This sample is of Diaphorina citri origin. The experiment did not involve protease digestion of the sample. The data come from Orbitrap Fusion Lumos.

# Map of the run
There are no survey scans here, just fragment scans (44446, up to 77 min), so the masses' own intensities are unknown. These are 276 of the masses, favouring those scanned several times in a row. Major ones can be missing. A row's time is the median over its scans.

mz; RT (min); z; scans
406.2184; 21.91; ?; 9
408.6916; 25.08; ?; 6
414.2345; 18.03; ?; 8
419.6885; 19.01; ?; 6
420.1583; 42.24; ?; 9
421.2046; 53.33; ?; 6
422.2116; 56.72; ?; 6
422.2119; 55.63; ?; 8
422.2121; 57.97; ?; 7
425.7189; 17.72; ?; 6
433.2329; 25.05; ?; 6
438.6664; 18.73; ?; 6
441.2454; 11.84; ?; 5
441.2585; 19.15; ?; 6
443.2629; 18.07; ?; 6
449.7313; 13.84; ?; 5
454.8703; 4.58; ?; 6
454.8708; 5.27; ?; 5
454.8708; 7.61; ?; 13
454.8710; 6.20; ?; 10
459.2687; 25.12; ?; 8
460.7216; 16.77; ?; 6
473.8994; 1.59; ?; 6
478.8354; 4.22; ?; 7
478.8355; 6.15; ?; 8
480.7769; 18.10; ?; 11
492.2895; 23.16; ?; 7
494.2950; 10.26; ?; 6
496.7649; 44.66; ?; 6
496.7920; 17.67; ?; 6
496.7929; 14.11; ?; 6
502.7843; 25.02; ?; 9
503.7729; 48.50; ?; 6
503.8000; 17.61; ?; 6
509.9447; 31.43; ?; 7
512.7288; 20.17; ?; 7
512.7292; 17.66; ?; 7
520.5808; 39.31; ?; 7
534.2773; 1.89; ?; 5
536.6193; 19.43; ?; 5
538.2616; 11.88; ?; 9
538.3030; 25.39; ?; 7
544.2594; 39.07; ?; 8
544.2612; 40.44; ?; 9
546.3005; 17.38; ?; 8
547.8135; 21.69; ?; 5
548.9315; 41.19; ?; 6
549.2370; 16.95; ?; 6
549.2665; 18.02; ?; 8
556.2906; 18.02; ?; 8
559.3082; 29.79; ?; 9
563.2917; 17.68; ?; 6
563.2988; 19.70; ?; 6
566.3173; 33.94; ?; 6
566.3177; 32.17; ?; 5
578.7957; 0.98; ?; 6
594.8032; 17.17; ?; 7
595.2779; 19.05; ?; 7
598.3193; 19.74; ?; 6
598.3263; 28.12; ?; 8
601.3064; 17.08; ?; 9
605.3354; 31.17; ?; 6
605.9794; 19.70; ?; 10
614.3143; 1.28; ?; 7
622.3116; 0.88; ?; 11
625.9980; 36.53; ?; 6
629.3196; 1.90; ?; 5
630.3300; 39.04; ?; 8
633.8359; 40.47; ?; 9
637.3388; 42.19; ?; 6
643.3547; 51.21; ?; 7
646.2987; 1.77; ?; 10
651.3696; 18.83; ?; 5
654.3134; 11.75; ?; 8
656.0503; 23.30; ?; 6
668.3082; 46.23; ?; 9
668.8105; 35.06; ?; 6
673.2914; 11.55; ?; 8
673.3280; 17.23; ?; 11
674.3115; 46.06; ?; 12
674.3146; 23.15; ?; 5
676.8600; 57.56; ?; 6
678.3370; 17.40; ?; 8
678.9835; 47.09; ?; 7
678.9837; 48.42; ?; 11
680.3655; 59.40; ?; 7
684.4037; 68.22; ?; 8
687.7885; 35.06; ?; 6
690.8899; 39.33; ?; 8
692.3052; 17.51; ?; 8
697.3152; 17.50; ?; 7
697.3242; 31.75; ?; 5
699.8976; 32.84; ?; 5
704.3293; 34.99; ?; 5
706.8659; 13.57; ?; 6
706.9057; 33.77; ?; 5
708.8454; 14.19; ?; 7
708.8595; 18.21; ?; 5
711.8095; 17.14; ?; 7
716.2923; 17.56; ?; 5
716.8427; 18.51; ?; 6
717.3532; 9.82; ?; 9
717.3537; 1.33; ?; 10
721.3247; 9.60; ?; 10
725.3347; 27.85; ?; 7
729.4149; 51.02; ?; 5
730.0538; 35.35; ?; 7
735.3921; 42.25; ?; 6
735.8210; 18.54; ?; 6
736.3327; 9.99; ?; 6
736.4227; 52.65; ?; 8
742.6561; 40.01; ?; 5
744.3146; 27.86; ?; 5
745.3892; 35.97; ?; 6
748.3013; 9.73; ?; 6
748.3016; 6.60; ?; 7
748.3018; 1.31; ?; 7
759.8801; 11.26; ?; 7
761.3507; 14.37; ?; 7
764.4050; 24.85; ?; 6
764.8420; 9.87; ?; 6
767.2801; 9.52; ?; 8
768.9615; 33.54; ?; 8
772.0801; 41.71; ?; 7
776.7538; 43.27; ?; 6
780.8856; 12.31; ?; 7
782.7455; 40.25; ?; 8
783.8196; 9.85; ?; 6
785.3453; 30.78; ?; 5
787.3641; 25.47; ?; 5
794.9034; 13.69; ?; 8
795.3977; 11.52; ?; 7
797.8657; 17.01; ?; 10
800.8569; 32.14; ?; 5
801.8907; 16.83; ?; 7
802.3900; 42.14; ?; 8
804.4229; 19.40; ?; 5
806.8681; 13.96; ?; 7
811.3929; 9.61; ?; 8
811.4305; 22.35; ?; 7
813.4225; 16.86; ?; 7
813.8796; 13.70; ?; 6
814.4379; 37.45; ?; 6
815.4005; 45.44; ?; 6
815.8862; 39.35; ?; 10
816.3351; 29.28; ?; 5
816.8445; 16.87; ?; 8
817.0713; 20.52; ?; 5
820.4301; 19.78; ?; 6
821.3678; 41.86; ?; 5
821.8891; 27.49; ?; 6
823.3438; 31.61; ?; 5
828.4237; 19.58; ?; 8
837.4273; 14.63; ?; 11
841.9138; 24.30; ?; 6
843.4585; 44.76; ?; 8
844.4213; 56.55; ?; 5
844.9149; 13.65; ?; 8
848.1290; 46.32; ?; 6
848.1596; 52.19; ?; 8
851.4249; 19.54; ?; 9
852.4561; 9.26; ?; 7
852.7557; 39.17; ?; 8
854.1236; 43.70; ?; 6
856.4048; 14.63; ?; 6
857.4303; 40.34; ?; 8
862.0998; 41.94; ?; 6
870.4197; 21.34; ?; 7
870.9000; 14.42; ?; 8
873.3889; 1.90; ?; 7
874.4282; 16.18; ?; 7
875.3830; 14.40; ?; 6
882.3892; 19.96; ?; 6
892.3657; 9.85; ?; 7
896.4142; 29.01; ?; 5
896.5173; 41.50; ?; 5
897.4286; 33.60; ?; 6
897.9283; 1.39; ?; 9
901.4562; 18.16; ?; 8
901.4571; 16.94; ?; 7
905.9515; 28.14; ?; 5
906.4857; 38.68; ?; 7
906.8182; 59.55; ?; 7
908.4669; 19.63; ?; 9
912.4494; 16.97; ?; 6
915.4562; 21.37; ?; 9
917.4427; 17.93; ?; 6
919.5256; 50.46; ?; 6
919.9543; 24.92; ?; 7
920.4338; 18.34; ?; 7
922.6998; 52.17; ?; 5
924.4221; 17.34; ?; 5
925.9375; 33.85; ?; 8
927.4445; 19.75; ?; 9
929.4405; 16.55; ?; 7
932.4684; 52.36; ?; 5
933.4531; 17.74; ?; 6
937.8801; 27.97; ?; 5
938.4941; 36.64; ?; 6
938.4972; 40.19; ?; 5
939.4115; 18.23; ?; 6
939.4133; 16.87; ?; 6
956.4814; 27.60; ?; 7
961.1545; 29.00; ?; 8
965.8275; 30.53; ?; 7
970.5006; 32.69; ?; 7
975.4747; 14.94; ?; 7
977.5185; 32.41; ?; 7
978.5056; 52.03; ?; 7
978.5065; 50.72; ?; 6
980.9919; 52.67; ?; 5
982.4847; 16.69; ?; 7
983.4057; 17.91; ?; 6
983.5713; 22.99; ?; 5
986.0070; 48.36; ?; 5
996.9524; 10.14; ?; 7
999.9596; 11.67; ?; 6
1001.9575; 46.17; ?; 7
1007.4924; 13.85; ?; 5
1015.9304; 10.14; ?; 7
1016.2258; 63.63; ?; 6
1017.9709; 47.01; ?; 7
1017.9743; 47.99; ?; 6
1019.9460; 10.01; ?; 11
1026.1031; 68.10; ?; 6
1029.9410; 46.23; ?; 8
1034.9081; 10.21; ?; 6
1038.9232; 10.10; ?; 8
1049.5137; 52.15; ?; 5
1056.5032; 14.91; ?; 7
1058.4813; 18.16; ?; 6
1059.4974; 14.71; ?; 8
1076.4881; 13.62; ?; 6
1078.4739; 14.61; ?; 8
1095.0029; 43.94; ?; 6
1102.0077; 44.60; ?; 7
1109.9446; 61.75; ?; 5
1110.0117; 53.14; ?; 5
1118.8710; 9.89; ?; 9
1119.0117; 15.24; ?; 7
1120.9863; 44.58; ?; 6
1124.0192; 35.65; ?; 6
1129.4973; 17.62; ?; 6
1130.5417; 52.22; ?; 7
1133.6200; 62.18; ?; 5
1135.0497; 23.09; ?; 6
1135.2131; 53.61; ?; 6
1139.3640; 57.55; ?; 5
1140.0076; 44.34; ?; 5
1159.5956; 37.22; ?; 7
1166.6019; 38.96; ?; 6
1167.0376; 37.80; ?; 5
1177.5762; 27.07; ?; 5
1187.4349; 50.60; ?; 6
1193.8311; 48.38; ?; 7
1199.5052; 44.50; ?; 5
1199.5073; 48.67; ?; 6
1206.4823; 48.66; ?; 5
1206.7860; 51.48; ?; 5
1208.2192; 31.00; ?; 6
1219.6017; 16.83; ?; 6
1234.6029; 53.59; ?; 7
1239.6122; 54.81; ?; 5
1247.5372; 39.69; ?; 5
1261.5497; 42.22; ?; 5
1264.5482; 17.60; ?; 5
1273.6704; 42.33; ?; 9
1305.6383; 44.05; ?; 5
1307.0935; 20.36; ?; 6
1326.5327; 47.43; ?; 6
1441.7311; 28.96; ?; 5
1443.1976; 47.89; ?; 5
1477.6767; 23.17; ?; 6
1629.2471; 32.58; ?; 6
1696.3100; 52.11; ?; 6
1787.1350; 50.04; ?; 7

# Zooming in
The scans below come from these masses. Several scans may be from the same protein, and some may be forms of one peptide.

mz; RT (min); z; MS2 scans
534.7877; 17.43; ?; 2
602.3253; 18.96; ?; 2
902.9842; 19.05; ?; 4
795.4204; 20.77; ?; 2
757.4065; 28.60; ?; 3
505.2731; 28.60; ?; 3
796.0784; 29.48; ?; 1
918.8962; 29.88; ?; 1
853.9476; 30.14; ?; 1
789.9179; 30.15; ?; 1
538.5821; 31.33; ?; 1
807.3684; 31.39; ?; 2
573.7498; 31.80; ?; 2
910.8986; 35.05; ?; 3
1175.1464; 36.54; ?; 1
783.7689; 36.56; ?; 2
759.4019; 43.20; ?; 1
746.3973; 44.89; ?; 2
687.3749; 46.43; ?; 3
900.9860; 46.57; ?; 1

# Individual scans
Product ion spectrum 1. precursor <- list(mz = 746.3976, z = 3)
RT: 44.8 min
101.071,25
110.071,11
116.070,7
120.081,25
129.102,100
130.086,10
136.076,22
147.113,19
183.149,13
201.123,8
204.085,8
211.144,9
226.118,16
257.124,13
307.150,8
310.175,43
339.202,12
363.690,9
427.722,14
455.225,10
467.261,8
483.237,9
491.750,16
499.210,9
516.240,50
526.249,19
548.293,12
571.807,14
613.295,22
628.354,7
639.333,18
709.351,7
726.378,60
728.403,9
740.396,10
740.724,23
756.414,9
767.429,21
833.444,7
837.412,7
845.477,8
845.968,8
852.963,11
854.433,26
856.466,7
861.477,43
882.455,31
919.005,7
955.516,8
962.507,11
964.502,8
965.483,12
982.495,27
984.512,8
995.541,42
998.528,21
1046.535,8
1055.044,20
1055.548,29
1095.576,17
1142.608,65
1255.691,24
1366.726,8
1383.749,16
Fragment assignments: 101.071 is Imm-Q, 120.081 is Imm-F, 129.102 is y1-H2O, 130.086 is y1-NH3, 136.076 is Imm-Y, 147.113 is y1, 183.149 is int. PI-CO, 201.123 is int. LS, 211.144 is int. PI, 226.118 is b2-NH3, 257.124 is int. QQ, 307.150 is b6++, 310.175 is y2, 339.202 is int. PIQ, 363.690 is b7++, 427.722 is b8++, 467.261 is int. PIQQ, 483.237 is b9-NH3++, 491.750 is b9++, 499.210 is b5-NH3, 516.240 is b5, 526.249 is y4, 548.293 is b10++, 571.807 is y9++, 613.295 is b6, 628.354 is y10++, 639.333 is y5, 709.351 is b7-NH3, 726.378 is b7, 740.396 is prec-H2O+++, 740.724 is prec-NH3+++, 756.414 is y12++, 767.429 is y6, 837.412 is b8-NH3, 852.963 is y14-NH3++, 854.433 is b8, 856.466 is b15++, 861.477 is y14++, 882.455 is y7, 962.507 is y16++, 964.502 is b17++, 982.495 is b9, 995.541 is y8, 1046.535 is y18-NH3++, 1055.044 is y18++, 1055.548 is y18++ M+1, 1095.576 is b10, 1142.608 is y9, 1255.691 is y10, 1366.726 is y11-NH3, 1383.749 is y11
Peptide matches:
1. KNASDPIQQLFLDKLSEYK	confident
Source protein: ATP synthase-coupling factor 6, mitochondrial (LOC103507338, A0A1S3CXW6)

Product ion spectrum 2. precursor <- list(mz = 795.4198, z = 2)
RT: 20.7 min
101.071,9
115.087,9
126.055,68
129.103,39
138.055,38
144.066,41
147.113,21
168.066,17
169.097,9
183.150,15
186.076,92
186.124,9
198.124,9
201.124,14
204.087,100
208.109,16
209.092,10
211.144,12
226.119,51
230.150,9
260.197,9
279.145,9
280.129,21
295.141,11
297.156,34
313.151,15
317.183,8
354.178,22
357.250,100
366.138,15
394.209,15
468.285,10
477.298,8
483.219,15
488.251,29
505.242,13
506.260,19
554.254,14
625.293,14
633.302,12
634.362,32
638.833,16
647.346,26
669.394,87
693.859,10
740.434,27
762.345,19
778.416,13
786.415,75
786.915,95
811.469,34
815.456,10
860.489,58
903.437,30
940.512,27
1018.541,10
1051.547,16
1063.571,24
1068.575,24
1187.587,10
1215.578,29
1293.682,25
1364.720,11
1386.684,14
Fragment assignments: 101.071 is a1, 129.103 is y1-H2O, 147.113 is y1, 169.097 is int. PA, 183.150 is int. PL-CO, 198.124 is a2, 208.109 is b2-H2O, 209.092 is b2-NH3, 211.144 is int. PL, 226.119 is b2, 260.197 is y2, 279.145 is b3-H2O, 280.129 is b3-NH3, 295.141 is int. PSQ-H2O, 297.156 is b3, 313.151 is int. PSQ, 354.178 is int. PQQ, 357.250 is y3, 394.209 is b4, 468.285 is y4-NH3, 483.219 is int. PQQE, 505.242 is b5-NH3, 554.254 is int. PQQEA, 625.293 is int. PQQEAA, 633.302 is b6-NH3, 638.833 is y12-NH3++, 647.346 is y12++, 669.394 is y6, 740.434 is y7, 762.345 is b7-NH3, 786.415 is prec-H2O++, 786.915 is prec-H2O++ M+1, 811.469 is y8, 903.437 is b9-H2O, 940.512 is y9, 1051.547 is y10-NH3, 1068.575 is y10, 1215.578 is b12-H2O, 1293.682 is y12, 1364.720 is y13
Peptide matches:
1. QPAPQQEAAPSQPLK	confident
Source protein: Protein obstructor-E (LOC103506532, A0A1S3CWB5)

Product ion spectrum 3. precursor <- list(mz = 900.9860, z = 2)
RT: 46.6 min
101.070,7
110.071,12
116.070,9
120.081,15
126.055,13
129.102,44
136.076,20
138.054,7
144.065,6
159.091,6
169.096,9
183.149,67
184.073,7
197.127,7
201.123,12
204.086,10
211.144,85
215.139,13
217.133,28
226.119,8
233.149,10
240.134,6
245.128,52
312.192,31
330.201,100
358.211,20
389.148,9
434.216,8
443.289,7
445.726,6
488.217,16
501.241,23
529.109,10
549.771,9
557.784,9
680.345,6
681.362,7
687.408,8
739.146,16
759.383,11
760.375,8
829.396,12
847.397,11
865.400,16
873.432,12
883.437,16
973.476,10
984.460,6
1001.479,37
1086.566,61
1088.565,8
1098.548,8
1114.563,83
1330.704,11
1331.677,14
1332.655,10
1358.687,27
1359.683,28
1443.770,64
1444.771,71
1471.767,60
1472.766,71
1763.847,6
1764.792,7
Fragment assignments: 101.070 is Imm-Q, 120.081 is Imm-F, 136.076 is Imm-Y, 215.139 is y2-H2O, 233.149 is y2, 312.192 is y3-H2O, 330.201 is y3, 358.211 is int. IPF, 434.216 is b3, 443.289 is y4, 501.241 is b8++, 557.784 is b9++, 687.408 is y6, 759.383 is b6, 873.432 is b7, 984.460 is b8-NH3, 1001.479 is b8, 1086.566 is a9, 1114.563 is b9, 1358.687 is b11, 1359.683 is b11 M+1, 1443.770 is a12, 1444.771 is a12 M+1, 1471.767 is b12, 1472.766 is b12 M+1
Peptide matches:
1. NYRPVENQIPFIPLT	confident
Source protein: Uncharacterized protein LOC103524922 (LOC103524922, A0A1S4ESW4)

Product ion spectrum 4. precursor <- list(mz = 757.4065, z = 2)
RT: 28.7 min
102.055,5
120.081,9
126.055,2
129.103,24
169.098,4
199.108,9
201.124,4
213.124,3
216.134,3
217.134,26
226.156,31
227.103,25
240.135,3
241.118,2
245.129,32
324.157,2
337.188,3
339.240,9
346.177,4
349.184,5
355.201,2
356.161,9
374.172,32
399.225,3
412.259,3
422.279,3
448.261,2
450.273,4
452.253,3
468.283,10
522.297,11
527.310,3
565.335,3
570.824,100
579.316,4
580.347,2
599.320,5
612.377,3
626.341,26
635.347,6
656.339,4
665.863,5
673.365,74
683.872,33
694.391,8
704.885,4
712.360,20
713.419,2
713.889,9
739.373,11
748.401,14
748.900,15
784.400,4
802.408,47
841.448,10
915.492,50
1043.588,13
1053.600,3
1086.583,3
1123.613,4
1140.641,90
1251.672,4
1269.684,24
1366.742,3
Fragment assignments: 102.055 is Imm-E, 120.081 is Imm-F, 199.108 is int. PE-CO, 217.134 is a2, 226.156 is int. PK, 227.103 is int. PE, 245.129 is b2, 324.157 is int. PEP, 337.188 is y6++, 339.240 is int. PKI, 346.177 is a3, 349.184 is y3, 355.201 is int. EPK, 356.161 is b3-H2O, 374.172 is b3, 452.253 is int. PEPK, 468.283 is int. EPKI, 522.297 is y9++, 565.335 is int. PEPKI, 570.824 is y10++, 599.320 is b5, 626.341 is y11-H2O++, 635.347 is y11++, 656.339 is y6-NH3, 673.365 is y6, 683.872 is y12++, 694.391 is b6-H2O, 704.885 is b12++, 748.401 is prec-H2O++, 748.900 is prec-NH3++, 784.400 is y7-H2O, 802.408 is y7, 841.448 is b7, 915.492 is y8, 1043.588 is y9, 1123.613 is y10-NH3, 1140.641 is y10, 1251.672 is y11-H2O, 1269.684 is y11, 1366.742 is y12
Peptide matches:
1. FPEPKIEPQVSRS	confident
Source protein: ATP synthase-coupling factor 6, mitochondrial (LOC103507338, A0A1S3CXW6)

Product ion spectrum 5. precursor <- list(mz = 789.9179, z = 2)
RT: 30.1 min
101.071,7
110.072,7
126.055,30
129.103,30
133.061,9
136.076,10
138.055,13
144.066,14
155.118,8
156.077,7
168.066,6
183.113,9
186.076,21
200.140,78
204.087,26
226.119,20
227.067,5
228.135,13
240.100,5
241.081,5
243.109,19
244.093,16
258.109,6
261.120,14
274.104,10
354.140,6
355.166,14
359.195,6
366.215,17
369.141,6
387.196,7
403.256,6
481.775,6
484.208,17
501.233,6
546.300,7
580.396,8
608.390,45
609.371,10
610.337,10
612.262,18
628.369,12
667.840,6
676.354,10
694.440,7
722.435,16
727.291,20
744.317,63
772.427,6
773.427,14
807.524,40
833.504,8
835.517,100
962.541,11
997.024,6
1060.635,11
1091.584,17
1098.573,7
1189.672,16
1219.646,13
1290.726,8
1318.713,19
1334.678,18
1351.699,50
Fragment assignments: 101.071 is Imm-Q, 133.061 is y1, 200.140 is a2, 226.119 is int. PQ, 228.135 is b2, 240.100 is int. QE-H2O, 243.109 is y2-H2O, 244.093 is y2-NH3, 258.109 is int. QE, 261.120 is y2, 484.208 is int. PQEE, 608.390 is int. PQRLL, 612.262 is int. PQEEQ, 667.840 is y11-NH3++, 676.354 is y11++, 694.440 is a6, 722.435 is b6, 727.291 is y6-NH3, 744.317 is y6, 807.524 is a7, 835.517 is b7, 1060.635 is b9, 1189.672 is b10, 1290.726 is a11, 1318.713 is b11, 1334.678 is y11-NH3, 1351.699 is y11
Peptide matches:
1. NIPQRLLPQEEQN	confident
Source protein: Protein obstructor-E (LOC103506532, A0A1S3CWB5)

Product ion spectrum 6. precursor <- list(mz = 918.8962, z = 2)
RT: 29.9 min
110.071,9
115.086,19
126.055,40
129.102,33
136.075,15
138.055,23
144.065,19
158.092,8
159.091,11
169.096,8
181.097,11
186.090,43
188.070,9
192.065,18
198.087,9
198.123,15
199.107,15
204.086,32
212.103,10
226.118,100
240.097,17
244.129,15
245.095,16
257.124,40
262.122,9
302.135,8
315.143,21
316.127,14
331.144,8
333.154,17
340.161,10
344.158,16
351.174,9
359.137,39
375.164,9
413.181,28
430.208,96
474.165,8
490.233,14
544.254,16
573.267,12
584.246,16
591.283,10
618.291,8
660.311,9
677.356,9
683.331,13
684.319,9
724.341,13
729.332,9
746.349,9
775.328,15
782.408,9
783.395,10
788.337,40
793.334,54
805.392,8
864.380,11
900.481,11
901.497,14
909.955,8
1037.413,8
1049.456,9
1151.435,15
Fragment assignments: 136.075 is Imm-Y, 158.092 is a2, 159.091 is Imm-W, 186.090 is b2, 240.097 is b3-NH3, 257.124 is b3, 316.127 is y2-NH3, 333.154 is y2, 340.161 is int. NPQ, 359.137 is int. PM(ox)N, 413.181 is y3-NH3, 430.208 is y3, 474.165 is int. DPM(ox)N, 490.233 is int. PTYGA, 544.254 is y4, 591.283 is int. PTYGAT, 618.291 is b6, 724.341 is y6-CH4SO, 729.332 is b8-NH3, 746.349 is b8, 788.337 is y6, 1049.456 is b11
Peptide matches:
1. NAAPTYGATSDPM(ox)NPQW	confident
Source protein: DnaJ homolog subfamily C member 5 isoform X1 (LOC103514041, A0A1S3D9B3)

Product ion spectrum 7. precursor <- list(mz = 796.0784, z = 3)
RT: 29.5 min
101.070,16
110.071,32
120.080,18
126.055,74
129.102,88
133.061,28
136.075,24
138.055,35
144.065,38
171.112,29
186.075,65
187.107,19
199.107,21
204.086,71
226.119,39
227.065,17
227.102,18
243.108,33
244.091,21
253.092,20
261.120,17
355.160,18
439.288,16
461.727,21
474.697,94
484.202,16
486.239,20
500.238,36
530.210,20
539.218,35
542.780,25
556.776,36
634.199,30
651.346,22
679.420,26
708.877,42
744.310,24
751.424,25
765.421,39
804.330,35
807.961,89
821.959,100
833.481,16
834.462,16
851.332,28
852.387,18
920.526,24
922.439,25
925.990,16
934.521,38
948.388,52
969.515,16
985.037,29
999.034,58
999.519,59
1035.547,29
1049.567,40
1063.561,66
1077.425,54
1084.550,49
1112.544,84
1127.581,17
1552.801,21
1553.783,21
Against scan 5, the neutral mass is about 807.39 Da heavier. Shared peaks include scan 5's y1, y2 and y6. Shifted by that mass: scan 5's b2 to 1035.547 (b9 here).
Fragment assignments: 101.070 is Imm-Q, 133.061 is y1, 243.108 is y2-H2O, 244.091 is y2-NH3, 261.120 is y2, 355.160 is int. PQE, 461.727 is b8++, 484.202 is int. PQEE, 708.877 is b12++, 744.310 is y6, 765.421 is b13++, 821.959 is b14++, 922.439 is b8, 925.990 is b16-NH3++, 934.521 is b16++, 999.034 is b17++, 1035.547 is b9, 1063.561 is b18++, 1127.581 is b19++
Peptide matches:
1. SPNRPQQNIPQRLLPQEEQN	fairly confident
Source protein: Protein obstructor-E (LOC103506532, A0A1S3CWB5)

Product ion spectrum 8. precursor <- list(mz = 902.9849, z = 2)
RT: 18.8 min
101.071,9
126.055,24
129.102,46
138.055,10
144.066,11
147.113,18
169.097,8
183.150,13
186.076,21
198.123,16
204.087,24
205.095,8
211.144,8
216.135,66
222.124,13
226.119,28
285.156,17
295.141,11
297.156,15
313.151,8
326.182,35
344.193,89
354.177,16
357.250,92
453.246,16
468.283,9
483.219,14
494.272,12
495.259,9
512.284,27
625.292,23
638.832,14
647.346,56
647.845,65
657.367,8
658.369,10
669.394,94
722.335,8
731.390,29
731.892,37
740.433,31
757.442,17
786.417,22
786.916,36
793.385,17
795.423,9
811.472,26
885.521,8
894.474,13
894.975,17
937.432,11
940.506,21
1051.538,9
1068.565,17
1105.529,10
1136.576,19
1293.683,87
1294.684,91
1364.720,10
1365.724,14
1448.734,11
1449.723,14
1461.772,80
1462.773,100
Relative to scan 2, this peptide measures about 215.13 Da heavier. Recurring here: that scan's y6, y7, y8, y9, y10, y12, y12++ and y13. Shifted by that mass: that scan's b3 to 512.284 (b5 here).
Fragment assignments: 101.071 is Imm-Q, 129.102 is y1-H2O, 147.113 is y1, 169.097 is int. PA, 183.150 is int. PL-CO, 198.123 is b2-H2O, 211.144 is int. PL, 216.135 is b2, 226.119 is int. QP, 295.141 is int. PSQ-H2O, 297.156 is int. QPA, 313.151 is int. PSQ, 326.182 is b3-H2O, 344.193 is b3, 354.177 is int. PQQ, 357.250 is y3, 468.283 is y4-NH3, 483.219 is int. PQQE, 494.272 is b5-H2O, 495.259 is b5-NH3, 512.284 is b5, 625.292 is int. PQQEAA, 638.832 is y12-NH3++, 647.346 is y12++, 647.845 is y12++ M+1, 669.394 is y6, 731.390 is y14++, 731.892 is y14++ M+1, 740.433 is y7, 786.417 is y15-H2O++, 786.916 is y15-H2O++ M+1, 795.423 is y15++, 811.472 is y8, 894.474 is prec-NH3++, 894.975 is prec-NH3++ M+1, 940.506 is y9, 1051.538 is y10-NH3, 1068.565 is y10, 1136.576 is b11, 1293.683 is y12, 1294.684 is y12 M+1, 1364.720 is y13, 1365.724 is y13 M+1, 1461.772 is y14, 1462.773 is y14 M+1
Peptide matches:
1. SKQPAPQQEAAPSQPLK	confident
Source protein: Protein obstructor-E (LOC103506532, A0A1S3CWB5)

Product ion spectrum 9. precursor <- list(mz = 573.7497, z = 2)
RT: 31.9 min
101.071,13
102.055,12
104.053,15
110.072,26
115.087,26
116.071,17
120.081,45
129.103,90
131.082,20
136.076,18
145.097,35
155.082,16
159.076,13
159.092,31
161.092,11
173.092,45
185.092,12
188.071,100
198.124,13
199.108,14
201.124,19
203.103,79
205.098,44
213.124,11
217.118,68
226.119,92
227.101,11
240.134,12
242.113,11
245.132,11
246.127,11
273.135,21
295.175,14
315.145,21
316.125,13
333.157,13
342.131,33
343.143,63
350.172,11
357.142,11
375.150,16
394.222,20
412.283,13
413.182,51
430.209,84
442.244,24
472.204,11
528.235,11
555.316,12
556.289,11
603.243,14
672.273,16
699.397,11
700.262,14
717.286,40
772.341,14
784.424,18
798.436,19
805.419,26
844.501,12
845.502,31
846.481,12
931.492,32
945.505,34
Fragment assignments: 101.071 is Imm-Q, 104.053 is Imm-M, 145.097 is a2, 155.082 is b2-H2O, 159.092 is Imm-W, 173.092 is b2, 205.098 is y1, 242.113 is b3-H2O, 315.145 is y2-H2O, 316.125 is y2-NH3, 333.157 is y2, 343.143 is int. PMN, 357.142 is b4-H2O, 375.150 is b4, 413.182 is y3-NH3, 430.209 is y3, 472.204 is b5, 603.243 is b6, 700.262 is b7-NH3, 717.286 is b7, 772.341 is y6
Peptide matches:
1. ATSDPMNPQW	confident
Source protein: DnaJ homolog subfamily C member 5 isoform X1 (LOC103514041, A0A1S3D9B3)

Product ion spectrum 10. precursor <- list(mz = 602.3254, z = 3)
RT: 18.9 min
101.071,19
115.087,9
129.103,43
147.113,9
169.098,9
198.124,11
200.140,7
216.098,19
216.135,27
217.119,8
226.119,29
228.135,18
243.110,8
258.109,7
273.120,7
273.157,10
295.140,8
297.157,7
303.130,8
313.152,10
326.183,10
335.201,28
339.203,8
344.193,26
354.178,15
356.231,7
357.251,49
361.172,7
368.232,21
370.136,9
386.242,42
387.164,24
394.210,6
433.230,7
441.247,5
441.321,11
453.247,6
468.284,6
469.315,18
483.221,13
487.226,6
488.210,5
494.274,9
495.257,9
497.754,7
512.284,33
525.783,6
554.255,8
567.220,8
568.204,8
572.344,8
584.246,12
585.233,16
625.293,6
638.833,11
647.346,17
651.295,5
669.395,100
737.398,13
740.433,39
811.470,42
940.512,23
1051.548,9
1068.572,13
Same neutral mass as scan 8, at another charge and at about the same time. Shared peaks include scan 8's y1, y3, y6, y7, y8, y9, y10 and y12++.
Fragment assignments: 101.071 is Imm-Q, 129.103 is y1-H2O, 147.113 is y1, 169.098 is int. PA, 198.124 is b2-H2O, 216.098 is int. SQ, 216.135 is b2, 226.119 is int. QP, 258.109 is int. QE, 295.140 is int. PSQ-H2O, 297.157 is int. QPA, 313.152 is int. PSQ, 326.183 is b3-H2O, 335.201 is y6++, 339.203 is int. QPL, 344.193 is b3, 354.178 is int. PQQ, 357.251 is y3, 394.210 is int. QPAP, 433.230 is b8++, 441.247 is b4, 468.284 is y4-NH3, 483.221 is int. PQQE, 494.274 is b5-H2O, 495.257 is b5-NH3, 497.754 is b9++, 512.284 is b5, 525.783 is y10-H2O++, 554.255 is int. PQQEA, 572.344 is y5, 625.293 is int. PQQEAA, 638.833 is y12-NH3++, 647.346 is y12++, 669.395 is y6, 737.398 is b7, 740.433 is y7, 811.470 is y8, 940.512 is y9, 1051.548 is y10-NH3, 1068.572 is y10
Peptide matches:
1. SKQPAPQQEAAPSQPLK	confident
Source protein: Protein obstructor-E (LOC103506532, A0A1S3CWB5)

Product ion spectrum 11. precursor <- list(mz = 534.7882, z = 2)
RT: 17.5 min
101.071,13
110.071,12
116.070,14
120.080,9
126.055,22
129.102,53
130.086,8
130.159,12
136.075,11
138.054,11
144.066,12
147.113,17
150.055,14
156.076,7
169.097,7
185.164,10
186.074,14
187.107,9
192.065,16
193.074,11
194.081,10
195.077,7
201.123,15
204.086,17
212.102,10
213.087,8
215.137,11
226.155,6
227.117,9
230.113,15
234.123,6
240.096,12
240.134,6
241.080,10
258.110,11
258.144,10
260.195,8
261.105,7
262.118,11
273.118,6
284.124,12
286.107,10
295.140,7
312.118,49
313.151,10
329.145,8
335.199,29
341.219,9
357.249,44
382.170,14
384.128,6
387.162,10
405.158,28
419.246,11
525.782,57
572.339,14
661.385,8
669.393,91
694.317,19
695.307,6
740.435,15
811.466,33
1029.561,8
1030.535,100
Compared with scan 2, the neutral mass is about 521.26 Da lighter. The peaks in common include that scan's y1, y2, y3, y6, y7 and y8.
Fragment assignments: 101.071 is a1, 129.102 is y1-H2O, 130.086 is y1-NH3, 147.113 is y1, 169.097 is int. AP, 230.113 is a2, 240.096 is b2-H2O, 240.134 is int. AAP, 241.080 is b2-NH3, 258.110 is b2, 260.195 is y2, 295.140 is int. PSQ-H2O, 312.118 is b3-NH3, 313.151 is int. PSQ, 329.145 is b3, 335.199 is y6++, 357.249 is y3, 382.170 is b4-H2O, 525.782 is prec-H2O++, 572.339 is y5, 669.393 is y6, 694.317 is b7-H2O, 740.435 is y7, 811.466 is y8
Peptide matches:
1. QEAAPSQPLK	confident
Source protein: Protein obstructor-E (LOC103506532, A0A1S3CWB5)

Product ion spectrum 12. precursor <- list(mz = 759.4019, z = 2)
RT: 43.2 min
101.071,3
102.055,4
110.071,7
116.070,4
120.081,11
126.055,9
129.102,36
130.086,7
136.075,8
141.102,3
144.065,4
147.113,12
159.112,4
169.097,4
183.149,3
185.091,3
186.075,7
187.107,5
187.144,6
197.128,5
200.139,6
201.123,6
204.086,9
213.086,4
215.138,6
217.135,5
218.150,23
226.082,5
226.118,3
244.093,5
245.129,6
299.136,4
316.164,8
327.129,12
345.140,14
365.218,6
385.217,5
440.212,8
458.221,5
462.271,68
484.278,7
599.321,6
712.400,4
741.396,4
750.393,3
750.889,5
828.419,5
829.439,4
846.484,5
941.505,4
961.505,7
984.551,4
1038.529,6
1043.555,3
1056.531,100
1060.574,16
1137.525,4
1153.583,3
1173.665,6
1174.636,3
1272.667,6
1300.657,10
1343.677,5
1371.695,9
Fragment assignments: 102.055 is a1, 120.081 is Imm-F, 129.102 is y1-H2O, 130.086 is y1-NH3, 147.113 is y1, 185.091 is int. DP-CO, 187.144 is int. TI-CO, 197.128 is int. TI-H2O, 200.139 is y2-H2O, 201.123 is y2-NH3, 213.086 is int. DP, 215.138 is int. TI, 217.135 is int. PF-CO, 218.150 is y2, 226.082 is b2-H2O, 244.093 is b2, 245.129 is int. PF, 316.164 is int. PFA, 327.129 is b3-H2O, 345.140 is b3, 365.218 is y3, 385.217 is int. DRI, 440.212 is b4-H2O, 458.221 is b4, 462.271 is y4, 750.393 is prec-H2O++, 750.889 is prec-NH3++, 828.419 is b7, 846.484 is y7, 941.505 is b8, 961.505 is y8, 1038.529 is b9-H2O, 1043.555 is y9-NH3, 1056.531 is b9, 1060.574 is y9, 1153.583 is b10, 1173.665 is y10, 1300.657 is b11, 1371.695 is b12
Peptide matches:
1. (ac)-SNTIVDRIDPFAK	confident
Source protein: Serine/threonine-protein phosphatase 2A 56 kDa regulatory subunit epsilon isoform-like (LOC103515990, A0A3Q0JB73)

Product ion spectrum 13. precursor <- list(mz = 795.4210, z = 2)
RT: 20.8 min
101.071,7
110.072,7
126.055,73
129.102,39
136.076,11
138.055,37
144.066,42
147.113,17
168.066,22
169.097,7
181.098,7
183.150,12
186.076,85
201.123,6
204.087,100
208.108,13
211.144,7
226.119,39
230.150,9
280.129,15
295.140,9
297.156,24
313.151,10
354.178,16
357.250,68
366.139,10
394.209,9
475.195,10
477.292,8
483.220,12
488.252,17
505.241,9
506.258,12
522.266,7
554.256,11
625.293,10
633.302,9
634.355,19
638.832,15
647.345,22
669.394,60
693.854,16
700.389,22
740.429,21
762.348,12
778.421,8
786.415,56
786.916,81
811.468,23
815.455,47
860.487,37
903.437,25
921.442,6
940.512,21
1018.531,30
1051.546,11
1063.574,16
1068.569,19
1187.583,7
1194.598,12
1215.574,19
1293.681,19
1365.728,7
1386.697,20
The same precursor as scan 2 and at about the same time. Shared peaks include that scan's y3, y6, y7, y8, y9, y10, y12 and y12++.
Fragment assignments: 101.071 is a1, 129.102 is y1-H2O, 147.113 is y1, 169.097 is int. PA, 183.150 is int. PL-CO, 208.108 is b2-H2O, 211.144 is int. PL, 226.119 is b2, 280.129 is b3-NH3, 295.140 is int. PSQ-H2O, 297.156 is b3, 313.151 is int. PSQ, 354.178 is int. PQQ, 357.250 is y3, 394.209 is b4, 483.220 is int. PQQE, 505.241 is b5-NH3, 522.266 is b5, 554.256 is int. PQQEA, 625.293 is int. PQQEAA, 633.302 is b6-NH3, 638.832 is y12-NH3++, 647.345 is y12++, 669.394 is y6, 740.429 is y7, 762.348 is b7-NH3, 786.415 is prec-H2O++, 786.916 is prec-H2O++ M+1, 811.468 is y8, 903.437 is b9-H2O, 921.442 is b9, 940.512 is y9, 1051.546 is y10-NH3, 1068.569 is y10, 1215.574 is b12-H2O, 1293.681 is y12
Peptide matches:
1. QPAPQQEAAPSQPLK	confident
Source protein: Protein obstructor-E (LOC103506532, A0A1S3CWB5)

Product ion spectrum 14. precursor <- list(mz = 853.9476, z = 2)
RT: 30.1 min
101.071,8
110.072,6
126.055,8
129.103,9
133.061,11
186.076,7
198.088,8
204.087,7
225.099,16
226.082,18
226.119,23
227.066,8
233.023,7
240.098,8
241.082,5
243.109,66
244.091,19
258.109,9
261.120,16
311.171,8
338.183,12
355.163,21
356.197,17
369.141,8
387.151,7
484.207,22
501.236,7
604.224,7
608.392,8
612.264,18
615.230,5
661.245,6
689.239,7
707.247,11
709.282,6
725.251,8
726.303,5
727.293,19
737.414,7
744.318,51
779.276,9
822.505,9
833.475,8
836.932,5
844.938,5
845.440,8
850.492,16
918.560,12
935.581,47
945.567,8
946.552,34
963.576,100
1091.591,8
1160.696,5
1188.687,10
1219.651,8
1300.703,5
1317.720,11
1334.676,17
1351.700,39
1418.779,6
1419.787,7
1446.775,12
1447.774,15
Against scan 5, the neutral mass is about 128.06 Da heavier. Recurring here: that scan's y1, y2, y6 and y11. Moved by the same mass: scan 5's b2 to 356.197 (b3 here), b6 to 850.492 (b7 here), b7 to 963.576 (b8 here), b9 to 1188.687 (b10 here), b10 to 1317.720 (b11 here).
Fragment assignments: 101.071 is a1, 133.061 is y1, 225.099 is b2-H2O, 226.082 is b2-NH3, 226.119 is int. PQ, 240.098 is int. QE-H2O, 243.109 is b2, 244.091 is y2-NH3, 258.109 is int. QE, 261.120 is y2, 338.183 is b3-H2O, 355.163 is int. PQE, 356.197 is b3, 369.141 is int. QEE-H2O, 387.151 is int. QEE, 484.207 is int. PQEE, 608.392 is int. PQRLL, 612.264 is int. PQEEQ, 726.303 is y6-H2O, 727.293 is y6-NH3, 737.414 is b6, 744.318 is y6, 844.938 is prec-H2O++, 845.440 is prec-NH3++, 850.492 is b7, 935.581 is a8, 945.567 is b8-H2O, 946.552 is b8-NH3, 963.576 is b8, 1160.696 is a10, 1188.687 is b10, 1300.703 is b11-NH3, 1317.720 is b11, 1334.676 is y11-NH3, 1351.700 is y11, 1418.779 is a12, 1419.787 is a12 M+1, 1446.775 is b12, 1447.774 is b12 M+1
Peptide matches:
1. QNIPQRLLPQEEQN	confident
Source protein: Protein obstructor-E (LOC103506532, A0A1S3CWB5)

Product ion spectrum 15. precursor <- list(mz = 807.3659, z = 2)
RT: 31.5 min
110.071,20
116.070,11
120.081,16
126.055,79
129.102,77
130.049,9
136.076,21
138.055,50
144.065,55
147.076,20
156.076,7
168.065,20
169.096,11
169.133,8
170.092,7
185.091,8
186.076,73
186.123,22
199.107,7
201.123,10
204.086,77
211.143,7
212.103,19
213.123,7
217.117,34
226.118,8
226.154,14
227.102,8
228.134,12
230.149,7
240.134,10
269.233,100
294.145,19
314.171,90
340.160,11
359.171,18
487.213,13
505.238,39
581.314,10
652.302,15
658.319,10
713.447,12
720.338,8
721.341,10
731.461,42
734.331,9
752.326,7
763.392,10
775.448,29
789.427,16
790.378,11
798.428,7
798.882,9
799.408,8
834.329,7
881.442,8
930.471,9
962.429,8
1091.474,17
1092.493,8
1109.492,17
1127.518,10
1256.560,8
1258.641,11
Fragment assignments: 120.081 is Imm-F, 130.049 is y1-NH3, 147.076 is y1, 294.145 is y2, 340.160 is b4-H2O, 487.213 is b5, 505.238 is y4, 652.302 is y5, 721.341 is y12++, 734.331 is b13++, 834.329 is b8, 881.442 is y7, 962.429 is b9, 1091.474 is b10-H2O, 1109.492 is b10, 1127.518 is y9, 1256.560 is y10
Peptide matches:
1. GDGKEDMTKFPNFQ	confident
Source protein: ATP synthase-coupling factor 6, mitochondrial (LOC103507338, A0A1S3CXW6)

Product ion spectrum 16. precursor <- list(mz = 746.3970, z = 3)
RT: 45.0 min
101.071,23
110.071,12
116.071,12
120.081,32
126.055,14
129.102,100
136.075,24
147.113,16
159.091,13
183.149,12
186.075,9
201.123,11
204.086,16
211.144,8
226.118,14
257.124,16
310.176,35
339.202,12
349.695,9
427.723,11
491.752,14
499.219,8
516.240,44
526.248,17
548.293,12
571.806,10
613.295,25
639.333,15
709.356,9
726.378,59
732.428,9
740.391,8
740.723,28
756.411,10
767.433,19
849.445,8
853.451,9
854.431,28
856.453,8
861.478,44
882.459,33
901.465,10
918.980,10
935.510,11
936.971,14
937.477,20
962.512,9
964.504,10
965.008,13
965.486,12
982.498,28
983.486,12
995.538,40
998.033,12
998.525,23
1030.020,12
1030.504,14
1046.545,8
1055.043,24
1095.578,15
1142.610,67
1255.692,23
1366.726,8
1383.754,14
Same precursor as scan 1 and at about the same time. Shared peaks include scan 1's y9, y9++, y10, y11, y12++, y14++, y16++ and y18++.
Fragment assignments: 101.071 is Imm-Q, 120.081 is Imm-F, 129.102 is y1-H2O, 136.075 is Imm-Y, 147.113 is y1, 183.149 is int. PI-CO, 201.123 is int. LS, 211.144 is int. PI, 226.118 is b2-NH3, 257.124 is int. QQ, 310.176 is y2, 339.202 is int. PIQ, 427.723 is b8++, 491.752 is b9++, 499.219 is b5-NH3, 516.240 is b5, 526.248 is y4, 548.293 is b10++, 571.806 is y9++, 613.295 is b6, 639.333 is y5, 709.356 is b7-NH3, 726.378 is b7, 740.391 is prec-H2O+++, 740.723 is prec-NH3+++, 756.411 is y12++, 767.433 is y6, 854.431 is b8, 861.478 is y14++, 882.459 is y7, 918.980 is y15++, 962.512 is y16++, 964.504 is b17++, 965.008 is b17++ M+1, 982.498 is b9, 995.538 is y8, 998.033 is y17++, 1046.545 is y18-NH3++, 1055.043 is y18++, 1095.578 is b10, 1142.610 is y9, 1255.692 is y10, 1366.726 is y11-NH3, 1383.754 is y11
Peptide matches:
1. KNASDPIQQLFLDKLSEYK	confident
Source protein: ATP synthase-coupling factor 6, mitochondrial (LOC103507338, A0A1S3CXW6)

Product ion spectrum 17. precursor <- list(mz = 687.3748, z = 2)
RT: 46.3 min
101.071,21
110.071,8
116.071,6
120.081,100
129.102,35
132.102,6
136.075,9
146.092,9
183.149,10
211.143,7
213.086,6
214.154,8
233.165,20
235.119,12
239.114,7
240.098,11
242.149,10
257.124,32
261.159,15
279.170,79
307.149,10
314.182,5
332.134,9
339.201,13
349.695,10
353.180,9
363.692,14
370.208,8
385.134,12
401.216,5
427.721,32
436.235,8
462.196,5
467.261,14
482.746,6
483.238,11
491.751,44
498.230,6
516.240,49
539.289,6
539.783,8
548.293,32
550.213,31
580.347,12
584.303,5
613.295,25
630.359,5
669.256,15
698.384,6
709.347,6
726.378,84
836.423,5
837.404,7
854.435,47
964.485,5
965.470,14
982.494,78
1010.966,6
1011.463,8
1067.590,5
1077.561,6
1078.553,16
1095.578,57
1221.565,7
Relative to scan 16, this peptide measures about 863.43 Da lighter. Shared peaks include that scan's b6, b7, b8, b8++, b9, b9++, b10 and b10++. Shifted by that mass: scan 16's y8 to 132.102 (y1 here), y9 to 279.170 (y2 here).
Fragment assignments: 101.071 is Imm-Q, 120.081 is Imm-F, 132.102 is y1, 183.149 is int. PI-CO, 211.143 is int. PI, 213.086 is int. DP, 214.154 is int. IQ-CO, 242.149 is int. IQ, 257.124 is int. QQ, 261.159 is y2-H2O, 279.170 is y2, 307.149 is b6++, 314.182 is b3, 339.201 is int. PIQ, 363.692 is b7++, 370.208 is int. IQQ, 401.216 is b4, 427.721 is b8++, 467.261 is int. PIQQ, 482.746 is b9-H2O++, 483.238 is b9-NH3++, 491.751 is b9++, 498.230 is b5-H2O, 516.240 is b5, 539.289 is b10-H2O++, 539.783 is b10-NH3++, 548.293 is b10++, 580.347 is int. PIQQL, 613.295 is b6, 698.384 is a7, 709.347 is b7-NH3, 726.378 is b7, 836.423 is b8-H2O, 837.404 is b8-NH3, 854.435 is b8, 964.485 is b9-H2O, 965.470 is b9-NH3, 982.494 is b9, 1067.590 is a10, 1077.561 is b10-H2O, 1078.553 is b10-NH3, 1095.578 is b10
Peptide matches:
1. KNASDPIQQLFL	confident
Source protein: ATP synthase-coupling factor 6, mitochondrial (LOC103507338, A0A1S3CXW6)

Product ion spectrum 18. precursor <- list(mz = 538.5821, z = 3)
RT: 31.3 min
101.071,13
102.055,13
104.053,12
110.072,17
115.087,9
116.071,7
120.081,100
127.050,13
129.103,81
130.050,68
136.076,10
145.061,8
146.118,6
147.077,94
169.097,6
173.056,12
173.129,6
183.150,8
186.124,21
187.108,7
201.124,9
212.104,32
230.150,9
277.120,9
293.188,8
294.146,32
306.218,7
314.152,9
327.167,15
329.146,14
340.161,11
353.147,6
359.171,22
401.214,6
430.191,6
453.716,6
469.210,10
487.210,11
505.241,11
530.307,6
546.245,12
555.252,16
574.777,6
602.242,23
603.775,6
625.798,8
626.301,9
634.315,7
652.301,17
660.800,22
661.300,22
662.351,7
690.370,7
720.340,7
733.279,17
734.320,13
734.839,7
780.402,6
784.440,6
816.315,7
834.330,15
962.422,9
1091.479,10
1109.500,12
Same neutral mass as scan 15, in a different charge state and at about the same time. The peaks in common include scan 15's b8, b9, b10, b13++, y1, y2, y4 and y5.
Fragment assignments: 101.071 is Imm-Q, 102.055 is Imm-E, 104.053 is Imm-M, 120.081 is Imm-F, 130.050 is y1-NH3, 145.061 is a2, 147.077 is y1, 173.056 is b2, 186.124 is int. GK, 212.104 is int. PN, 230.150 is int. TK, 277.120 is y2-NH3, 294.146 is y2, 340.161 is b4-H2O, 359.171 is int. FPN, 430.191 is int. DGKE, 469.210 is b5-H2O, 487.210 is b5, 505.241 is y4, 546.245 is b10-H2O++, 555.252 is b10++, 602.242 is b6, 603.775 is b11++, 652.301 is y5, 660.800 is b12++, 661.300 is b12++ M+1, 733.279 is b7, 734.320 is b13++, 780.402 is y6, 816.315 is b8-H2O, 834.330 is b8, 962.422 is b9, 1091.479 is b10-H2O, 1109.500 is b10
Peptide matches:
1. GDGKEDMTKFPNFQ	confident
Source protein: ATP synthase-coupling factor 6, mitochondrial (LOC103507338, A0A1S3CXW6)

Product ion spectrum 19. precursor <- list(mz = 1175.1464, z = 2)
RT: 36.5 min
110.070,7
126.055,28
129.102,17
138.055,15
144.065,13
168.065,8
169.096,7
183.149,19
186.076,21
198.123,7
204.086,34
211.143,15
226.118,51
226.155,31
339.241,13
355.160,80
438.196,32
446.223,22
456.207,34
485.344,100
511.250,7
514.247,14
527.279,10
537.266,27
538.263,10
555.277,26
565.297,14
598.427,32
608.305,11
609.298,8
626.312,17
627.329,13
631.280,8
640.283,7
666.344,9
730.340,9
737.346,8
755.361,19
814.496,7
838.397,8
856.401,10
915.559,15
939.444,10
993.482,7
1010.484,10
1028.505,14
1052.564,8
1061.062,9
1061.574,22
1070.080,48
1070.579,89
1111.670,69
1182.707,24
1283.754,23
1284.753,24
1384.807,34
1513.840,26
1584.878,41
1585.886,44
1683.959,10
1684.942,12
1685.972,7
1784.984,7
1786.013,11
Fragment assignments: 129.102 is y1-H2O, 183.149 is a2, 211.143 is b2, 339.241 is int. IPK, 355.160 is int. PQE, 456.207 is int. PQET, 485.344 is y4, 514.247 is int. PVTTD, 555.277 is int. PQETV, 565.297 is b5, 598.427 is y5, 626.312 is int. PQETVA, 627.329 is int. PVTTDI, 666.344 is b6, 814.496 is y7, 915.559 is y8, 1061.062 is y20-H2O++, 1061.574 is y20-NH3++, 1070.080 is y20++, 1070.579 is y20++ M+1, 1111.670 is y10, 1182.707 is y11, 1283.754 is y12, 1284.753 is y12 M+1, 1384.807 is y13, 1513.840 is y14, 1584.878 is y15, 1585.886 is y15 M+1, 1683.959 is y16, 1784.984 is y17
Peptide matches:
1. PIPQETVAETTAPVTTDIPKIK	confident
Source protein: Protein NASP homolog (LOC103519813, A0A3Q0JIK9)

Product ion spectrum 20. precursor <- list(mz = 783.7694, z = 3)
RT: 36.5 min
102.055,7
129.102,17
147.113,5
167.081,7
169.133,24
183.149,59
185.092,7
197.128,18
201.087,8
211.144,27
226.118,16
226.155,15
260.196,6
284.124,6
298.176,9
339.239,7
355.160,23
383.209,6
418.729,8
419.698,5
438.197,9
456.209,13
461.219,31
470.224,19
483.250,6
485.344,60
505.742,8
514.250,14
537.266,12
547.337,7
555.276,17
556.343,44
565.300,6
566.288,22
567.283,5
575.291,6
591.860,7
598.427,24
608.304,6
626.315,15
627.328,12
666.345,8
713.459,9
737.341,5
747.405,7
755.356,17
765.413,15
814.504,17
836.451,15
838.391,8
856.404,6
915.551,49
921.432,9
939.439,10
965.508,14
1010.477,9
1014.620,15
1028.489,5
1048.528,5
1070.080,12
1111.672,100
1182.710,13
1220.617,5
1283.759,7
Same neutral mass as scan 19, in a different charge state and at about the same time. The peaks in common include scan 19's y4, y5, y7, y8, y10, y11, y12 and y20++.
Fragment assignments: 102.055 is Imm-E, 129.102 is y1-H2O, 147.113 is y1, 169.133 is int. PV-CO, 183.149 is a2, 197.128 is int. PV, 201.087 is int. AE, 211.144 is b2, 226.118 is int. PQ, 226.155 is int. PK, 260.196 is y2, 298.176 is int. PVT, 339.239 is int. IPK, 355.160 is int. PQE, 456.209 is int. PQET, 485.344 is y4, 514.250 is int. PVTTD, 547.337 is y10-H2O++, 555.276 is int. PQETV, 556.343 is y10++, 565.300 is b5, 591.860 is y11++, 598.427 is y5, 626.315 is int. PQETVA, 666.345 is b6, 713.459 is y6, 747.405 is b7-H2O, 765.413 is b7, 814.504 is y7, 836.451 is b8, 915.551 is y8, 1014.620 is y9, 1048.528 is b10-H2O, 1070.080 is y20++, 1111.672 is y10, 1182.710 is y11, 1220.617 is b12-H2O, 1283.759 is y12
Peptide matches:
1. PIPQETVAETTAPVTTDIPKIK	confident
Source protein: Protein NASP homolog (LOC103519813, A0A3Q0JIK9)

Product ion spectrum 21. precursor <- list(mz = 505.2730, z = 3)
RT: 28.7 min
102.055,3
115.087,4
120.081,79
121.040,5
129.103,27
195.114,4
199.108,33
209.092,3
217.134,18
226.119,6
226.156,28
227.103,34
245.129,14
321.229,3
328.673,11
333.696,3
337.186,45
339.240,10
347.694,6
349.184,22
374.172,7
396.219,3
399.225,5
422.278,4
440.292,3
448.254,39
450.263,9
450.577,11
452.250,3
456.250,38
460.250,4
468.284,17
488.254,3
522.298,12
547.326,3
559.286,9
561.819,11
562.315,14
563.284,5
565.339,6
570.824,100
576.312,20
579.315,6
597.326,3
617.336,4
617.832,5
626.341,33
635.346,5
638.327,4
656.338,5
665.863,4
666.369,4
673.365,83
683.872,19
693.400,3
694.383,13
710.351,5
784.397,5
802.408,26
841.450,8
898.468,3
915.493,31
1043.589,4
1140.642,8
The same neutral mass as scan 4, in a different charge state and at about the same time. The peaks in common include that scan's y7, y8, y9, y9++, y10, y10++, y11++ and y12++.
Fragment assignments: 102.055 is Imm-E, 120.081 is Imm-F, 199.108 is int. PE-CO, 209.092 is int. PE-H2O, 217.134 is a2, 226.119 is int. PQ, 226.156 is int. PK, 227.103 is int. PE, 245.129 is b2, 328.673 is y6-NH3++, 337.186 is y6++, 339.240 is int. PKI, 349.184 is y3, 374.172 is b3, 448.254 is y4, 452.250 is int. PEPK, 456.250 is y12+++, 468.284 is int. EPKI, 522.298 is y9++, 559.286 is y5-NH3, 561.819 is y10-H2O++, 562.315 is y10-NH3++, 565.339 is int. PEPKI, 570.824 is y10++, 576.312 is y5, 617.832 is b11-H2O++, 626.341 is y11-H2O++, 635.346 is y11++, 656.338 is y6-NH3, 673.365 is y6, 683.872 is y12++, 693.400 is int. PKIEPQ, 694.383 is int. PEPKIE, 784.397 is y7-H2O, 802.408 is y7, 841.450 is b7, 898.468 is y8-NH3, 915.493 is y8, 1043.589 is y9, 1140.642 is y10
Peptide matches:
1. FPEPKIEPQVSRS	confident
Source protein: ATP synthase-coupling factor 6, mitochondrial (LOC103507338, A0A1S3CXW6)

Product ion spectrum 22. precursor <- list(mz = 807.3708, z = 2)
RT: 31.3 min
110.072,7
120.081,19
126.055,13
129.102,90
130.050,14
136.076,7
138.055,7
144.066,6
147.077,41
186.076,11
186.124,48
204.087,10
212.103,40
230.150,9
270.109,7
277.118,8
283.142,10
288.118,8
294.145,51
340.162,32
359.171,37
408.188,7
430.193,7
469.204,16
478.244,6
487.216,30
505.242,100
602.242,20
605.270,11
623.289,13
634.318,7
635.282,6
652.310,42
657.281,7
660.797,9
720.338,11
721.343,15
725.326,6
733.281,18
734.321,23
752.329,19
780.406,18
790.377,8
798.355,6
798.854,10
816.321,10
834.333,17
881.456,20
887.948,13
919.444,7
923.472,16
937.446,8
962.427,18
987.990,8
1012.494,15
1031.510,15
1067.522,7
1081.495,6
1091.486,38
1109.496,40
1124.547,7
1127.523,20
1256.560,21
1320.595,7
The same neutral mass as scan 18, in a different charge state and at about the same time. The peaks in common include scan 18's b9, b10, b12++, y1, y2, y4, y5 and y6.
Fragment assignments: 120.081 is Imm-F, 130.050 is y1-NH3, 147.077 is y1, 186.124 is int. GK, 212.103 is int. PN, 230.150 is int. TK, 277.118 is y2-NH3, 294.145 is y2, 340.162 is b4-H2O, 359.171 is int. FPN, 408.188 is y3, 430.193 is int. DGKE, 469.204 is b5-H2O, 487.216 is b5, 505.242 is y4, 602.242 is b6, 635.282 is y5-NH3, 652.310 is y5, 660.797 is b12++, 721.343 is y12++, 725.326 is b13-H2O++, 733.281 is b7, 780.406 is y6, 798.854 is prec-NH3++, 816.321 is b8-H2O, 834.333 is b8, 881.456 is y7, 962.427 is b9, 1012.494 is y8, 1081.495 is a10, 1091.486 is b10-H2O, 1109.496 is b10, 1127.523 is y9, 1256.560 is y10, 1320.595 is b12
Peptide matches:
1. GDGKEDMTKFPNFQ	confident
Source protein: ATP synthase-coupling factor 6, mitochondrial (LOC103507338, A0A1S3CXW6)

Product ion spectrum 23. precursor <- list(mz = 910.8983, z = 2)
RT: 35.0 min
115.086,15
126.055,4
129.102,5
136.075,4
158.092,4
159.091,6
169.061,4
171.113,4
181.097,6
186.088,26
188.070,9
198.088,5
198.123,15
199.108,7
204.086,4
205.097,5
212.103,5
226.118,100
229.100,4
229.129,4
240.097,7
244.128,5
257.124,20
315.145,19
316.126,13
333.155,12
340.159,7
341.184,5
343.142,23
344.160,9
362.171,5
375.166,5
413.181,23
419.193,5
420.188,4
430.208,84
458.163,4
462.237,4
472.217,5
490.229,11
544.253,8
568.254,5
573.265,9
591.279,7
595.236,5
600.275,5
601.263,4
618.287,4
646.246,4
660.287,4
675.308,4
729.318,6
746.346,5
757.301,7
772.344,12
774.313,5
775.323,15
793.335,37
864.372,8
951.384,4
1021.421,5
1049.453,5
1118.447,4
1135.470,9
Against scan 6, this peptide measures about 16.00 Da lighter. The peaks in common include that scan's b2, b3, b6, b8, b11, y2, y3 and y4. Moved by the same mass: scan 6's y6 to 772.344.
Fragment assignments: 136.075 is Imm-Y, 158.092 is a2, 159.091 is Imm-W, 169.061 is b2-NH3, 186.088 is b2, 205.097 is y1, 229.129 is a3, 240.097 is b3-NH3, 257.124 is b3, 315.145 is y2-H2O, 316.126 is y2-NH3, 333.155 is y2, 340.159 is int. NPQ, 341.184 is int. AAPT, 343.142 is int. PMN, 344.160 is int. PTY-H2O, 362.171 is int. PTY, 413.181 is y3-NH3, 419.193 is int. PTYG, 430.208 is y3, 490.229 is int. PTYGA, 544.253 is y4, 568.254 is int. PMNPQ, 591.279 is int. PTYGAT, 600.275 is b6-H2O, 601.263 is b6-NH3, 618.287 is b6, 675.308 is b7, 729.318 is b8-NH3, 746.346 is b8, 772.344 is y6, 1049.453 is b11
Peptide matches:
1. NAAPTYGATSDPMNPQW	confident
Source protein: DnaJ homolog subfamily C member 5 isoform X1 (LOC103514041, A0A1S3D9B3)

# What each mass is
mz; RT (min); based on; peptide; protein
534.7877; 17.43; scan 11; QEAAPSQPLK; Protein obstructor-E (A0A1S3CWB5)
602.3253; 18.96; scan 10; SKQPAPQQEAAPSQPLK; Protein obstructor-E (A0A1S3CWB5)
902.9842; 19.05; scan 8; SKQPAPQQEAAPSQPLK; Protein obstructor-E (A0A1S3CWB5)
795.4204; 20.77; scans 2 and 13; QPAPQQEAAPSQPLK; Protein obstructor-E (A0A1S3CWB5)
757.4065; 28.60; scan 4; FPEPKIEPQVSRS; ATP synthase-coupling factor 6, mitochondrial (A0A1S3CXW6)
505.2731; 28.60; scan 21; FPEPKIEPQVSRS; ATP synthase-coupling factor 6, mitochondrial (A0A1S3CXW6)
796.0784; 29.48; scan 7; SPNRPQQNIPQRLLPQEEQN; Protein obstructor-E (A0A1S3CWB5)
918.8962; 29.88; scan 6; NAAPTYGATSDPM(ox)NPQW; DnaJ homolog subfamily C member 5 isoform X1 (A0A1S3D9B3)
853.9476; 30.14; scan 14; QNIPQRLLPQEEQN; Protein obstructor-E (A0A1S3CWB5)
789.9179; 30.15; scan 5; NIPQRLLPQEEQN; Protein obstructor-E (A0A1S3CWB5)
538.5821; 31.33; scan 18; GDGKEDMTKFPNFQ; ATP synthase-coupling factor 6, mitochondrial (A0A1S3CXW6)
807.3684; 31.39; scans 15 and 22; GDGKEDMTKFPNFQ; ATP synthase-coupling factor 6, mitochondrial (A0A1S3CXW6)
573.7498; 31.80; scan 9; ATSDPMNPQW; DnaJ homolog subfamily C member 5 isoform X1 (A0A1S3D9B3)
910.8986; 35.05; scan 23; NAAPTYGATSDPMNPQW; DnaJ homolog subfamily C member 5 isoform X1 (A0A1S3D9B3)
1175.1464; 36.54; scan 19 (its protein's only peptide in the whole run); PIPQETVAETTAPVTTDIPKIK; Protein NASP homolog (A0A3Q0JIK9) (rests on one peptide)
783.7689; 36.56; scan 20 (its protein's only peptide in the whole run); PIPQETVAETTAPVTTDIPKIK; Protein NASP homolog (A0A3Q0JIK9) (rests on one peptide)
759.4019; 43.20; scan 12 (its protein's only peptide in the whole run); (ac)-SNTIVDRIDPFAK; Serine/threonine-protein phosphatase 2A 56 kDa regulatory subunit epsilon isoform-like (A0A3Q0JB73) (rests on one peptide)
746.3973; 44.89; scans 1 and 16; KNASDPIQQLFLDKLSEYK; ATP synthase-coupling factor 6, mitochondrial (A0A1S3CXW6)
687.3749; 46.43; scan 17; KNASDPIQQLFL; ATP synthase-coupling factor 6, mitochondrial (A0A1S3CXW6)
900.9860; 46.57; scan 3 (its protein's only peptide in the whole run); NYRPVENQIPFIPLT; Uncharacterized protein LOC103524922 (A0A1S4ESW4) (rests on one peptide)

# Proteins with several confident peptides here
- Scans 1, 4, 15, 16, 17, 18, 21 and 22: 4 peptides of ATP synthase-coupling factor 6, mitochondrial (LOC103507338, A0A1S3CXW6). These scans cover residues 30-48 and 80-106 of its 106 residues.
- Scans 2, 5, 7, 8, 10, 11, 13 and 14: 6 peptides of Protein obstructor-E (LOC103506532, A0A1S3CWB5). These scans cover residues 256-272 and 282-301 of its 301 residues.
- Scans 6, 9 and 23: 2 peptides of DnaJ homolog subfamily C member 5 isoform X1 (LOC103514041, A0A1S3D9B3). These scans cover residues 225-241 of its 241 residues.